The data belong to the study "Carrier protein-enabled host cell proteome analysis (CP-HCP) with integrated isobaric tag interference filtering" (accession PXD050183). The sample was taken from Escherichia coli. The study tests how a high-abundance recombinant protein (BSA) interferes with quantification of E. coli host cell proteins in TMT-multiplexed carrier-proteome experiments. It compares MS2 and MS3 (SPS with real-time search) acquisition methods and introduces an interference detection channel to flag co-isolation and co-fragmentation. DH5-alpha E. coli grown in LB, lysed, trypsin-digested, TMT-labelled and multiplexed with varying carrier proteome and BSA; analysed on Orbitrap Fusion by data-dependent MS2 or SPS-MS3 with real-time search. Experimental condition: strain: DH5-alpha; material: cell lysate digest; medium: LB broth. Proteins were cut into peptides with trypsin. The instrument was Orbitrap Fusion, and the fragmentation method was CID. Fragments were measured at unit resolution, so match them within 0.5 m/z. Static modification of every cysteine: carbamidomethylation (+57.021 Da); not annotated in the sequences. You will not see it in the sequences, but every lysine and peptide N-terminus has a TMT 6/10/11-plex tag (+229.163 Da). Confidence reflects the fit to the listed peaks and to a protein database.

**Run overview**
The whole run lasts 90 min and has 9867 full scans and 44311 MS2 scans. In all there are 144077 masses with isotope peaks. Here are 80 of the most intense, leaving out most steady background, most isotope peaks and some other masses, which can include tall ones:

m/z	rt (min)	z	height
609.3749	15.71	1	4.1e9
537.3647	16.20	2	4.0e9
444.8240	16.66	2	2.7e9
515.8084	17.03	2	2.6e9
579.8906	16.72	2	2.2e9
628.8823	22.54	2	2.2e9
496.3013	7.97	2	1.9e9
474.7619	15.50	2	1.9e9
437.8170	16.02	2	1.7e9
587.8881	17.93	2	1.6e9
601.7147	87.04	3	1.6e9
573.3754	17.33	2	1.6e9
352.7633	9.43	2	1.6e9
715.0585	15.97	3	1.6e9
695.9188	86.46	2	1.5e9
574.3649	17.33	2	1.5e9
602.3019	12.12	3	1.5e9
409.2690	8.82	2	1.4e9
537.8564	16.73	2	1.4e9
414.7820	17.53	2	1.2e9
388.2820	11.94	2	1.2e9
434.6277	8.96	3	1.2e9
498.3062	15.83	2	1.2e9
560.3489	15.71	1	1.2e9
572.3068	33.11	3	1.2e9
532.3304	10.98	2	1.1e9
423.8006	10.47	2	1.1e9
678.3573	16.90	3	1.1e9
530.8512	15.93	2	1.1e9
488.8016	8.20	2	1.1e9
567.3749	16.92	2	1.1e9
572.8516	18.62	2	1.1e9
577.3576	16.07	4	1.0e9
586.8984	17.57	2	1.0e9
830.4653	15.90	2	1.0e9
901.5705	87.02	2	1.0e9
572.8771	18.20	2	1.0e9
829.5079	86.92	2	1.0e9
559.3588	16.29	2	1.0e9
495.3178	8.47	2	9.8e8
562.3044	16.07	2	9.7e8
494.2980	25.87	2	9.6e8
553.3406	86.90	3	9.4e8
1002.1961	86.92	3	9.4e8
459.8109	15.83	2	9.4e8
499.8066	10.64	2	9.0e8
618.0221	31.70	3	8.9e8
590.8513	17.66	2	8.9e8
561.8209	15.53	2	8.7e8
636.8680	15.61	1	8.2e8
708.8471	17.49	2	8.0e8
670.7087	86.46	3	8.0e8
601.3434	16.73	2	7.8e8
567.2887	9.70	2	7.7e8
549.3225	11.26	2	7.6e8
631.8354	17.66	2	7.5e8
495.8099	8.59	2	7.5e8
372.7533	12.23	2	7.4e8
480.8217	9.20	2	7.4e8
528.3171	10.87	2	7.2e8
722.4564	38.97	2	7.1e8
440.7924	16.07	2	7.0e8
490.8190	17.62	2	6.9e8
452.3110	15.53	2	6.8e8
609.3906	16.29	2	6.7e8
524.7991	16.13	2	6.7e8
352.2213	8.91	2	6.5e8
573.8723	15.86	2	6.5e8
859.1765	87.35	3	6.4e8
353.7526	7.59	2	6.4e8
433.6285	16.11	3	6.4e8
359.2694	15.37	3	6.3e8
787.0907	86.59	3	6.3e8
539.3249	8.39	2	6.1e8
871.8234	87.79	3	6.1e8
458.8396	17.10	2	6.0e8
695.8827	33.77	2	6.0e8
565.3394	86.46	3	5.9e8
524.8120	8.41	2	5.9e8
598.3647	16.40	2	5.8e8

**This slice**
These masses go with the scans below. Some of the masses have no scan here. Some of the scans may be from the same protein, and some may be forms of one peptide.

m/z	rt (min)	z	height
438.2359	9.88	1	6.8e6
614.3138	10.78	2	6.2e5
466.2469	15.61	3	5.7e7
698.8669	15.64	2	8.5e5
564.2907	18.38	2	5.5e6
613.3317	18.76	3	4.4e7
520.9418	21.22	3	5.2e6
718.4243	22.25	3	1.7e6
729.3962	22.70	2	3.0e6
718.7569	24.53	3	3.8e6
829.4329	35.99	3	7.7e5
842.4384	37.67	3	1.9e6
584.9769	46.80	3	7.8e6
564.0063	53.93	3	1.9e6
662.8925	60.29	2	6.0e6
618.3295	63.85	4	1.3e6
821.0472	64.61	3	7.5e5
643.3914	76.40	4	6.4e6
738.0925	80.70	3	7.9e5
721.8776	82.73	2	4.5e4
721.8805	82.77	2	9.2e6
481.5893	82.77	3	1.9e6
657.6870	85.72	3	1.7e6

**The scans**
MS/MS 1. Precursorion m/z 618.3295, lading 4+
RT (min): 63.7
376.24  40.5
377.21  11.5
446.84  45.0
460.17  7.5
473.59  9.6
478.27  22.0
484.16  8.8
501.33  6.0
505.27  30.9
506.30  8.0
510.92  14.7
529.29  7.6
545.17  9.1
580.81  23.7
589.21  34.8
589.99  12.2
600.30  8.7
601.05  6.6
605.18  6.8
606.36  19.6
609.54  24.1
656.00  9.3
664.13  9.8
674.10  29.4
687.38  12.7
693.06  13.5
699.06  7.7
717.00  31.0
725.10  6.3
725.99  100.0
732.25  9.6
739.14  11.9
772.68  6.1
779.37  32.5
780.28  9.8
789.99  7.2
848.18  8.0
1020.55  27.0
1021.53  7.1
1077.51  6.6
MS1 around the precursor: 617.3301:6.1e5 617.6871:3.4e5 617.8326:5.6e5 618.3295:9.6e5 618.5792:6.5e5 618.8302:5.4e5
Ions assigned:
y1 +K 376.24
y2 +E 505.27
y3 +T 606.36
y6 2+ +AEL 460.17
y11 2+ 725.99
y12 2+ +Q 789.99
b3 +VAT 501.33
b5 +YD 779.37
b6 2+ +L 446.84
b7 +Q 1020.55
b7 2+ 510.92
y11-H2O 2+ 717.00
y1 isotope 377.21
y2 isotope 506.30
b5 isotope 780.28
b7 isotope 1021.53
Potential peptides:
  VATYDLQPEMSSAELTEK	99%
Protein: 2,3-bisphosphoglycerate-independent phosphoglycerate mutase (gpmI, Q8XDE9)

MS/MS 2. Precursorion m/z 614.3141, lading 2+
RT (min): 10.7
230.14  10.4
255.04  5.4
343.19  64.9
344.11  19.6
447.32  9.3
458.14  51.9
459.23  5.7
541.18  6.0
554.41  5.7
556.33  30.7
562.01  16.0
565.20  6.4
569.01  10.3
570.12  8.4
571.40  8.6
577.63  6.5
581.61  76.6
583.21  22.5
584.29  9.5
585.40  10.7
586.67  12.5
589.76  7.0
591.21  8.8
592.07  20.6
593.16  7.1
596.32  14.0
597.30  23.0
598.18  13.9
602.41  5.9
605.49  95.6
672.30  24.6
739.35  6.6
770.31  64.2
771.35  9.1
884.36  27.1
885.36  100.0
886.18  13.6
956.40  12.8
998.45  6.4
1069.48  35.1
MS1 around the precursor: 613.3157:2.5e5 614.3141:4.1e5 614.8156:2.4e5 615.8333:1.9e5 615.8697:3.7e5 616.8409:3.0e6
Ions assigned:
y3 +APR 343.19
y4 +D 458.14
y6 +VD 672.30
y8 +PD 884.36
b3 +NPD 556.33
b5 +VD 770.31
b6 +D 885.36
b7 +A 956.40
y2-NH3 255.04
precursor-H2O 2+ 605.49
y4 isotope 459.23
b5 isotope 771.35
b6 isotope 886.18
Potential peptides:
  NPDVDDAPR	99%
Protein: Succinate dehydrogenase iron-sulfur subunit (sdhB, P07014)

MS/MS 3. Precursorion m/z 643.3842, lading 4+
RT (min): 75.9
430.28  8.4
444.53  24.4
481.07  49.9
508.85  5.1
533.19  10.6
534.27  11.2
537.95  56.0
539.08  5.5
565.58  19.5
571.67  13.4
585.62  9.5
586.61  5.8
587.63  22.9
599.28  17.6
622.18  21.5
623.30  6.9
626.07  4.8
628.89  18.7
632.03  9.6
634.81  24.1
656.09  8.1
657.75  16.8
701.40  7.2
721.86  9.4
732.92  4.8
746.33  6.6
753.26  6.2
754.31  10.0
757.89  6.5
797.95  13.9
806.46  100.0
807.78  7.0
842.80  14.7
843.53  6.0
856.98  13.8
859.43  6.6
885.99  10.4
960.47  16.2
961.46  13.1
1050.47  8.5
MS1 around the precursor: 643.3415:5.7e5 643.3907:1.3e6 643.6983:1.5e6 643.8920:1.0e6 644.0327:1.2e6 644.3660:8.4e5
Ions assigned:
y4 2+ 444.53
y7 2+ +LNQ 622.18
y9 2+ +SA 701.40
y11 2+ +PI 806.46
y11 3+ 537.95
y12 2+ +T 856.98
y12 3+ 571.67
b5 746.33
b6 +I 859.43
b7 +T 960.47
b7 2+ 481.07
b12 2+ 721.86
b14 2+ +NQ 842.80
b11-H2O 2+ 656.09
y6 2+ or y12-H2O 3+ 565.58
Potential peptides:
  N(deam)GLACITPISALNQPGKK	90%
Protein: Succinate dehydrogenase iron-sulfur subunit (sdhB, P07014)

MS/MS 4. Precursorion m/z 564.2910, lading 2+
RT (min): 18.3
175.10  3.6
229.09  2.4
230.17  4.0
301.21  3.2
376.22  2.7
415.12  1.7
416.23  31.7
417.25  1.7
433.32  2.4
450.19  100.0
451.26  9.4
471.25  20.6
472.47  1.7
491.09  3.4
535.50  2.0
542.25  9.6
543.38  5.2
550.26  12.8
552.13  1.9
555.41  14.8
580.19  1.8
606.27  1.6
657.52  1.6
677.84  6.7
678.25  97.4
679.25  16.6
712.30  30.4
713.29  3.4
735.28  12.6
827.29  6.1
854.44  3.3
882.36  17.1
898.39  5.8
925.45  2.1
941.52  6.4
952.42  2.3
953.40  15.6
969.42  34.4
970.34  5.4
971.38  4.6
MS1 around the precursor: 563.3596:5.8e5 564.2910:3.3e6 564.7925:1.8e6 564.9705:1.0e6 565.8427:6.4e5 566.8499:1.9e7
Ions assigned:
y1 +R 175.10
y4 +GFA 450.19
y6 +FD 712.30
y7 +D 827.29
b1 +A 301.21
b2 +D 416.23
b4 +FD 678.25
b5 +G 735.28
b6 +F 882.36
b7 +A 953.40
y2-NH3 229.09
y3-NH3 376.22
a6 854.44
a7 925.45
precursor-H2O 2+ 555.41
b2 isotope 417.25
y4 isotope 451.26
b4 isotope 679.25
y6 isotope 713.29
Potential peptides:
  ADFDGFAR	99%
Protein: 2,3-bisphosphoglycerate-independent phosphoglycerate mutase (gpmI, Q8XDE9)

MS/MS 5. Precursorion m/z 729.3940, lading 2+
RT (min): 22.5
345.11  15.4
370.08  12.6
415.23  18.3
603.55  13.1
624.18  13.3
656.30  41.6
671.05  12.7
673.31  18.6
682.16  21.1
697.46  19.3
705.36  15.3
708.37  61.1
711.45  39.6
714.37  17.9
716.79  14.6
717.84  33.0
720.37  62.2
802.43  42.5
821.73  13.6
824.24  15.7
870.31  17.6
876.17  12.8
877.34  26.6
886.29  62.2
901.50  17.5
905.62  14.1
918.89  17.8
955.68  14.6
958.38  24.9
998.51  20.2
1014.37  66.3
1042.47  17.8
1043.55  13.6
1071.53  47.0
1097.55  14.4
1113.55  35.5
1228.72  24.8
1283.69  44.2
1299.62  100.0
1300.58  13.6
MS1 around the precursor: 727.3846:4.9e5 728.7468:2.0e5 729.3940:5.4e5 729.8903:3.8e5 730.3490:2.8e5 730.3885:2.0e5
Ions assigned:
y6 656.30
y10 1042.47
y11 +A 1113.55
b1 +D 345.11
b5 673.31
b6 +E 802.43
b7 +V 901.50
b8 +G 958.38
b9 +L 1071.53
b11 +PD 1283.69
y3-NH3 370.08
precursor-H2O 2+ 720.37
y10 isotope 1043.55
Potential peptides:
  DASGLEVGLPDR	99%
Protein: 2,3-bisphosphoglycerate-independent phosphoglycerate mutase (gpmI, Q8XDE9)

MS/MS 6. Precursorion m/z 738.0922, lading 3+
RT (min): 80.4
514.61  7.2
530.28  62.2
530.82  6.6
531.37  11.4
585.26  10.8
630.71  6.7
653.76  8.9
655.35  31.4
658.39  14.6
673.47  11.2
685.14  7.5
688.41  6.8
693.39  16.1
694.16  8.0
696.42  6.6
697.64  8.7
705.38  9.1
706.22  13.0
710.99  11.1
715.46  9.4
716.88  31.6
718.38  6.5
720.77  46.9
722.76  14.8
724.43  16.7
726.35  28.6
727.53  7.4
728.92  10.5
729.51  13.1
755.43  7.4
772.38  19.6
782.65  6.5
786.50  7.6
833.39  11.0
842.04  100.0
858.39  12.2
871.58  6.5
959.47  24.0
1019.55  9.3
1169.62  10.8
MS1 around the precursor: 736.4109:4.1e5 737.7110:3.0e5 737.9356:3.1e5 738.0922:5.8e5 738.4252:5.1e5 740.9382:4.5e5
Ions assigned:
y3 +PGK 530.28
y4 +Q 658.39
y5 +N 772.38
b4 585.26
b6 +CI 858.39
b7 +T 959.47
b9 +PI 1169.62
b12 2+ +SAL 720.77
b14 2+ +NQ 842.04
y5-NH3 755.43
b11-H2O 2+ 655.35
Potential peptides:
  NGLACITPISALNQPGK	99%
Protein: Succinate dehydrogenase iron-sulfur subunit (sdhB, P07014)

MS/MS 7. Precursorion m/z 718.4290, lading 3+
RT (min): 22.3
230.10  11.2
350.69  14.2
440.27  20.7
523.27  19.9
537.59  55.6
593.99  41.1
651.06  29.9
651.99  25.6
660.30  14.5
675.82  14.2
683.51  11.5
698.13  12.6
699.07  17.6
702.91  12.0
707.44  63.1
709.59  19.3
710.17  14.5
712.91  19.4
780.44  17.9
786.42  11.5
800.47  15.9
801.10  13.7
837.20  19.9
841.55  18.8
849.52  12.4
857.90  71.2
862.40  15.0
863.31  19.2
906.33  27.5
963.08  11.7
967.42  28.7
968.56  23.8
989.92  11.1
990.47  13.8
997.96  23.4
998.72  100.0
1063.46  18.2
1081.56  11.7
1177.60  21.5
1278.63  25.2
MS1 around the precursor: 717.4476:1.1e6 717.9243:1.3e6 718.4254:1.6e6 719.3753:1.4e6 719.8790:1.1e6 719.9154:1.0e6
Ions assigned:
y4 440.27
y9 967.42
b2 2+ +IK 350.69
b5 2+ +PYL 537.59
b6 2+ +L 593.99
b7 2+ +N 651.06
b10 2+ +NGQ 800.47
b11 2+ +N 857.90
b14 2+ +PPA 990.47
b2-NH3 683.51
b8-H2O 2+ 699.07
b12 2+ or y14 2+ 906.33
Potential peptides:
  IKPYLLNNGQNPPAR	99%
Protein: Succinate dehydrogenase iron-sulfur subunit (sdhB, P07014)

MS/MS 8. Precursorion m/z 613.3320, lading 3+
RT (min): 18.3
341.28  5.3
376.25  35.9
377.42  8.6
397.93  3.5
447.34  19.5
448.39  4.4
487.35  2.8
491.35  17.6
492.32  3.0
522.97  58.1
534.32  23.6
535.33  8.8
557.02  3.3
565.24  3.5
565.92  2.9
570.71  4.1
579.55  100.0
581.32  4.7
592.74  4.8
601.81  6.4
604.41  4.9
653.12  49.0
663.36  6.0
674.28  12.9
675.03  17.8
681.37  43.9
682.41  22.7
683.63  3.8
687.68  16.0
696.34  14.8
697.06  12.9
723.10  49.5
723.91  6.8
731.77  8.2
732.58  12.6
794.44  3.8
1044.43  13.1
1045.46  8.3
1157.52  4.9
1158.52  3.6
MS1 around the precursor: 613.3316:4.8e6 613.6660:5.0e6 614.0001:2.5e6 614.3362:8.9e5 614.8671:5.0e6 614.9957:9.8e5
Ions assigned:
y1 +K 376.25
y2 +A 447.34
y3 +S 534.32
y4 +F 681.37
y4 2+ 341.28
y5 +I 794.44
y5 2+ 397.93
b6 2+ 487.35
b7 +A 1044.43
b7 2+ 522.97
b8 +I 1157.52
b8 2+ 579.55
b9 2+ +F 653.12
b10 2+ +S 696.34
y4-H2O 663.36
b11-H2O 2+ 723.10
y1 isotope 377.42
y2 isotope 448.39
y3 isotope 535.33
y4 isotope 682.41
b7 isotope 1045.46
b8 isotope 1158.52
Potential peptides:
  EEQQDNAIFSAK	90%
Protein: 2,3-bisphosphoglycerate-independent phosphoglycerate mutase (gpmI, Q8XDE9)

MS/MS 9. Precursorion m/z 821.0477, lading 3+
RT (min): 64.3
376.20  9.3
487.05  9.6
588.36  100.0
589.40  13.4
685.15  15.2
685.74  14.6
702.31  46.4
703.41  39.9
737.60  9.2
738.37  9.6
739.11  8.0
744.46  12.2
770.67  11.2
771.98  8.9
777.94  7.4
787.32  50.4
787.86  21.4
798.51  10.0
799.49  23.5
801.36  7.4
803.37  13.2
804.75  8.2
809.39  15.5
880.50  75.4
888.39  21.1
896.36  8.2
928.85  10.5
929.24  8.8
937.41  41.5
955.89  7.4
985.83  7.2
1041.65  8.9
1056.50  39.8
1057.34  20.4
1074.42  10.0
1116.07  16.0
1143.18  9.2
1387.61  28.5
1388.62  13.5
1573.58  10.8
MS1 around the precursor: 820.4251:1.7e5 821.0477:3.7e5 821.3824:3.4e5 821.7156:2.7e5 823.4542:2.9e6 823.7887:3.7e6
Ions assigned:
y1 +K 376.20
y3 +PD 588.36
y4 +N 702.31
y5 +W 888.39
y6 +W 1074.42
b5 809.39
b6 +S 896.36
b7 +C 1056.50
b10 +PSF 1387.61
b11 +W 1573.58
b11 2+ 787.32
b12 2+ +W 880.50
b13 2+ +N 937.41
b14 2+ +P 985.83
y3 isotope 589.40
b7 isotope 1057.34
b10 isotope 1388.62
Potential peptides:
  ACCSTSCPSFWWNPDK	99%
Protein: Succinate dehydrogenase iron-sulfur subunit (sdhB, P07014)

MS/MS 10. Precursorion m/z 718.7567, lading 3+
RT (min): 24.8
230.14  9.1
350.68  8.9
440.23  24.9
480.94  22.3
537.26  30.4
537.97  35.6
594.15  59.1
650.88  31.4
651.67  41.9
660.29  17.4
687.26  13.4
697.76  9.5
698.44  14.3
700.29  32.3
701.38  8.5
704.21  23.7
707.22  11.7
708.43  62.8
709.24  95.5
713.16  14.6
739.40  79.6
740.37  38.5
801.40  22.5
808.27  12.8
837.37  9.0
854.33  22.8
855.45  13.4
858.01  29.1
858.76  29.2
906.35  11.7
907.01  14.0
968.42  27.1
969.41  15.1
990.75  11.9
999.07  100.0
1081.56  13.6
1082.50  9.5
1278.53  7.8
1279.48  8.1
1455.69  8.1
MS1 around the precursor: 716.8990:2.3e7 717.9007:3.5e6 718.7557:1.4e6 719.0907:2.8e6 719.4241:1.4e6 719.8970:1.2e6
Compared with scan 7, this peptide measures about 0.98 Da heavier. Recurring here: that scan's b2 2+, b6 2+, b7 2+, b11 2+, b14 2+ and y4.
Ions assigned:
y4 440.23
y7 +GQN 739.40
y8 +N(deam) 854.33
y9 +N 968.42
y10 +L 1081.56
b2 2+ +IK 350.68
b4 2+ +PY 480.94
b6 2+ +LL 594.15
b7 2+ +N 650.88
b8 2+ +N(deam) 708.43
b10 2+ +GQ 801.40
b11 2+ +N 858.01
b14 2+ +PPA 990.75
y8-NH3 837.37
b5 2+ or y5-NH3 537.26
y14 2+ or b12 2+ 906.35
y7 isotope 740.37
y8 isotope 855.45
y9 isotope 969.41
y10 isotope 1082.50
Potential peptides:
  IKPYLLNN(deam)GQNPPAR	95%
Protein: Succinate dehydrogenase iron-sulfur subunit (sdhB, P07014)

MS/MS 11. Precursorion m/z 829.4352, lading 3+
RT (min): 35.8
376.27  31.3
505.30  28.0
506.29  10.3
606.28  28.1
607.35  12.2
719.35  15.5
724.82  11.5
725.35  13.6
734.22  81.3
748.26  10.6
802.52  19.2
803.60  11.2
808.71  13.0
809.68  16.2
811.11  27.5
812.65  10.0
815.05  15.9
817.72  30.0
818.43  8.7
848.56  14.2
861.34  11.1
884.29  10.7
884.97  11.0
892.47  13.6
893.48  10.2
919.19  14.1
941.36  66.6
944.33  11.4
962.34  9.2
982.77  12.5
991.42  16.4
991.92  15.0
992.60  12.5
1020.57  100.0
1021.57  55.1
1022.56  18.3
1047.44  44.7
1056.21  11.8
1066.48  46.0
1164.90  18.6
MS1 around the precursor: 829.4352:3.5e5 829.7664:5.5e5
Against scan 1, the neutral mass is about 15.99 Da heavier. Recurring here: that scan's b7, y1, y2 and y3. Shifted by that mass, divided by the ion's charge: that scan's y11 2+ to 734.22.
Ions assigned:
y1 +K 376.27
y2 +E 505.30
y3 +T 606.28
y4 +L 719.35
y5 +E 848.56
y11 2+ 734.22
b6 892.47
b7 +Q 1020.57
b14 2+ 884.29
b15 2+ +L 941.36
b16 2+ +T 991.42
b17 2+ +E 1056.21
b13-H2O 2+ 811.11
y2 isotope 506.29
y3 isotope 607.35
b7 isotope 1021.57
Potential peptides:
  VATYDLQPEM(ox)SSAELTEK	90%
Protein: 2,3-bisphosphoglycerate-independent phosphoglycerate mutase (gpmI, Q8XDE9)

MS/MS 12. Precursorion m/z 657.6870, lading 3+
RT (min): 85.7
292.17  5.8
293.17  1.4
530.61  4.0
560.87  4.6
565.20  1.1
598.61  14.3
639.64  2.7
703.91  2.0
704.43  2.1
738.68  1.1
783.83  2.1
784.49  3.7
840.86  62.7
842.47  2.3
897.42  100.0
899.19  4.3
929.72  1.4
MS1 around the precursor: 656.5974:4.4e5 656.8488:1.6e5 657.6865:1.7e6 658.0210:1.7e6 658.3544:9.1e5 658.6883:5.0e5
Ions assigned:
y2 +LC 292.17
y4 +CI 565.20
b7 2+ 639.64
b8 2+ +E 703.91
b9 2+ +C 783.83
b10 2+ +I 840.86
b11 2+ +L 897.42
b11 3+ 598.61
Potential peptides:
  EKLDGLYECILC	85%
  something else	15%
Protein: Succinate dehydrogenase iron-sulfur subunit (sdhB, P07014)

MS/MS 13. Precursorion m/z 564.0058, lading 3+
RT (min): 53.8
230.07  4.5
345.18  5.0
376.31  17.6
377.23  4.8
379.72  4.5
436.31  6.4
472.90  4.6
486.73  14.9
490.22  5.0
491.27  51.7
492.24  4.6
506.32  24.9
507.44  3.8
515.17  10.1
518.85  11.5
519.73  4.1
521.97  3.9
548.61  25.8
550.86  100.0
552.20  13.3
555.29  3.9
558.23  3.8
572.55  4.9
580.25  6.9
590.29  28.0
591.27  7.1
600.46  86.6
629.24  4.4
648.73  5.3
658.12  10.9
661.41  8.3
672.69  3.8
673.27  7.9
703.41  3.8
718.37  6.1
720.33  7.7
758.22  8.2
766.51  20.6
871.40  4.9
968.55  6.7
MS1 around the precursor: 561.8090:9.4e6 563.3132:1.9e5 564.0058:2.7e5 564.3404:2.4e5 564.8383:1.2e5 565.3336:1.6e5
Ions assigned:
y1 +K 376.31
y2 +D 491.27
y3 +V 590.29
y4 +A 661.41
y5 +G 718.37
b1 +F 377.23
b6 871.40
b6 2+ 436.31
b7 2+ +T 486.73
b8 2+ +G 515.17
b9 2+ +A 550.86
b10 2+ +V 600.46
b11 2+ +D 658.12
b8-H2O 2+ 506.32
y2 isotope 492.24
Potential peptides:
  FANPVLTGAVDK	99%
Protein: 2,3-bisphosphoglycerate-independent phosphoglycerate mutase (gpmI, Q8XDE9)

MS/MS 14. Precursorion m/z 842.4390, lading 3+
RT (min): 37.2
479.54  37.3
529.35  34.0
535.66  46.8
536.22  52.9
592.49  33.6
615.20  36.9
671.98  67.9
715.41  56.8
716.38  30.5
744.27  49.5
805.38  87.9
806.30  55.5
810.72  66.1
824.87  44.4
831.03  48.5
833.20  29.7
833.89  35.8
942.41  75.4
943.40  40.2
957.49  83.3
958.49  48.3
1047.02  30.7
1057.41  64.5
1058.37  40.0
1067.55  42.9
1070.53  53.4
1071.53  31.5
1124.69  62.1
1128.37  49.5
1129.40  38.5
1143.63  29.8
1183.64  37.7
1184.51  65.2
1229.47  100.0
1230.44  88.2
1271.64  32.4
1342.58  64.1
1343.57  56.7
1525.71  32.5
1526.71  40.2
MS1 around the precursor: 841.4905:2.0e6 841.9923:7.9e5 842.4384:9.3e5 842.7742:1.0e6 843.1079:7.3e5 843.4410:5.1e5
Ions assigned:
y7 805.38
y8 +H 942.41
y9 +D 1057.41
y10 +A 1128.37
y11 +T 1229.47
y11 2+ 615.20
y12 +I 1342.58
y12 2+ 671.98
b5 715.41
b8 +GGQ 957.49
b9 +L 1070.53
b10 +L 1183.64
b19 2+ 1047.02
b3 or y9 2+ 529.35
b5 isotope 716.38
y7 isotope 806.30
y8 isotope 943.40
b8 isotope 958.49
y9 isotope 1058.37
b9 isotope 1071.53
y10 isotope 1129.40
y11 isotope 1230.44
y12 isotope 1343.57
Potential peptides:
  AVESVGGQLLITADHGNAEQMR	99%
Protein: 2,3-bisphosphoglycerate-independent phosphoglycerate mutase (gpmI, Q8XDE9)

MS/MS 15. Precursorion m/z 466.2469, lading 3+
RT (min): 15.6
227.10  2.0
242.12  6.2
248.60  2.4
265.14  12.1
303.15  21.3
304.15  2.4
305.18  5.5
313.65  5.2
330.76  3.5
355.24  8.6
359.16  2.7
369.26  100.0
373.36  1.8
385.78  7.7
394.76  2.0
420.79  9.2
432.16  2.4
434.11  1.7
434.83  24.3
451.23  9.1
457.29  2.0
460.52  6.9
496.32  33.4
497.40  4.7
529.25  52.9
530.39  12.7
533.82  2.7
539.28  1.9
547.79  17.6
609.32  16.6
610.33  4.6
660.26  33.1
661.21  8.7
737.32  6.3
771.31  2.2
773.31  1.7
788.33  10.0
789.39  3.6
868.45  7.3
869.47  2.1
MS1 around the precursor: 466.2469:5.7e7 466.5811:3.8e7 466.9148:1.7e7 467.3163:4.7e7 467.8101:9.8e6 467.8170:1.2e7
Ions assigned:
y2 +QR 303.15
y3 +E 432.16
y4 +P 529.25
y4 2+ 265.14
y5 +M 660.26
y5 2+ 330.76
y6 +Q 788.33
y7 2+ +L 451.23
b1 +E 359.16
b2 +H 496.32
b2 2+ 248.60
b3 +L 609.32
b3 2+ 305.18
b4 +Q 737.32
b4 2+ 369.26
b5 +M 868.45
b5 2+ 434.83
b7 2+ +PE 547.79
y6-NH3 771.31
y6-H2O 2+ 385.78
b2 isotope 497.40
y4 isotope 530.39
b3 isotope 610.33
y5 isotope 661.21
y6 isotope 789.39
b5 isotope 869.47
Potential peptides:
  EHLQMPEQR	99%
Protein: Succinate dehydrogenase iron-sulfur subunit (sdhB, P07014)

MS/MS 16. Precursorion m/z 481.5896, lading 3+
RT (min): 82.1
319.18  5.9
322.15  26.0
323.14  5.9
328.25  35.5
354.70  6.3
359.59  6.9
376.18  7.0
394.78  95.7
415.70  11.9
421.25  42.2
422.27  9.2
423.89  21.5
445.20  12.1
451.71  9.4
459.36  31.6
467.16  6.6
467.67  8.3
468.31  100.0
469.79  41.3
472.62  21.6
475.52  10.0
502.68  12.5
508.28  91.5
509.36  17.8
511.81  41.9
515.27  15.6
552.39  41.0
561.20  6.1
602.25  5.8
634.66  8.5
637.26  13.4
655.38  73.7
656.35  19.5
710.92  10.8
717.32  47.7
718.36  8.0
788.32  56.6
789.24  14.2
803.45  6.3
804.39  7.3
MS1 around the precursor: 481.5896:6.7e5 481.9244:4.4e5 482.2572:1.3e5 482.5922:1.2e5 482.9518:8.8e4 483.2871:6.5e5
Ions assigned:
y2 +FR 322.15
y3 +V 421.25
y4 +S 508.28
y5 +F 655.38
y5 2+ 328.25
b3 +DGL 515.27
b4 +S 602.25
b5 +D 717.32
b6 +A 788.32
b6 2+ 394.78
b7 2+ +F 468.31
b8 2+ +S 511.81
b9 2+ +V 561.20
b10 2+ +F 634.66
y5-H2O 2+ 319.18
y6-H2O 2+ 354.70
b7-H2O 2+ 459.36
b8-H2O 2+ 502.68
b9-H2O 2+ 552.39
precursor-H2O 3+ 475.52
y3 isotope 422.27
y4 isotope 509.36
y5 isotope 656.35
b5 isotope 718.36
b6 isotope 789.24
Potential peptides:
  DGLSDAFSVFR	99%
Protein: Succinate dehydrogenase iron-sulfur subunit (sdhB, P07014)

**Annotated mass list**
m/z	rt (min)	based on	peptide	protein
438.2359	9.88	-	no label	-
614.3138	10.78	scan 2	NPDVDDAPR	sdhB
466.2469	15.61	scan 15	EHLQMPEQR	sdhB
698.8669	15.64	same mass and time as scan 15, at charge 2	EHLQMPEQR	sdhB
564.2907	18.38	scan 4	ADFDGFAR	gpmI
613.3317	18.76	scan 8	EEQQDNAIFSAK	gpmI
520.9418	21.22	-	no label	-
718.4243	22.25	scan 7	IKPYLLNNGQNPPAR	sdhB
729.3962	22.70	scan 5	DASGLEVGLPDR	gpmI
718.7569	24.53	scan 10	IKPYLLNN(deam)GQNPPAR	sdhB
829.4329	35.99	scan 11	VATYDLQPEM(ox)SSAELTEK	gpmI
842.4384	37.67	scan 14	AVESVGGQLLITADHGNAEQMR	gpmI
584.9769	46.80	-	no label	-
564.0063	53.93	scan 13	FANPVLTGAVDK	gpmI
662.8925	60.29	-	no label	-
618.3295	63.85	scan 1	VATYDLQPEMSSAELTEK	gpmI
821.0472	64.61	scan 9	ACCSTSCPSFWWNPDK	sdhB
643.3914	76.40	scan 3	N(deam)GLACITPISALNQPGKK	sdhB
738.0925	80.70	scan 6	NGLACITPISALNQPGK	sdhB
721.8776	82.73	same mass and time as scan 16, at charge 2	DGLSDAFSVFR	sdhB
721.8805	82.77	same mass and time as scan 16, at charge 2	DGLSDAFSVFR	sdhB
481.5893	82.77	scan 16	DGLSDAFSVFR	sdhB
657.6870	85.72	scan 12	EKLDGLYECILC	sdhB

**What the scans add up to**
- Scans 1, 4, 5, 8, 11, 13 and 14: 6 peptides of 2,3-bisphosphoglycerate-independent phosphoglycerate mutase (gpmI, Q8XDE9). These scans cover residues 20-31, 48-59, 94-105, 277-284, 365-382 and 431-452 of its 514 residues.
- Scans 2, 3, 6, 7, 9, 10, 12, 15 and 16: 8 peptides of Succinate dehydrogenase iron-sulfur subunit (sdhB, P07014). These scans cover residues 11-19, 71-88, 117-168 and 195-205 of its 238 residues.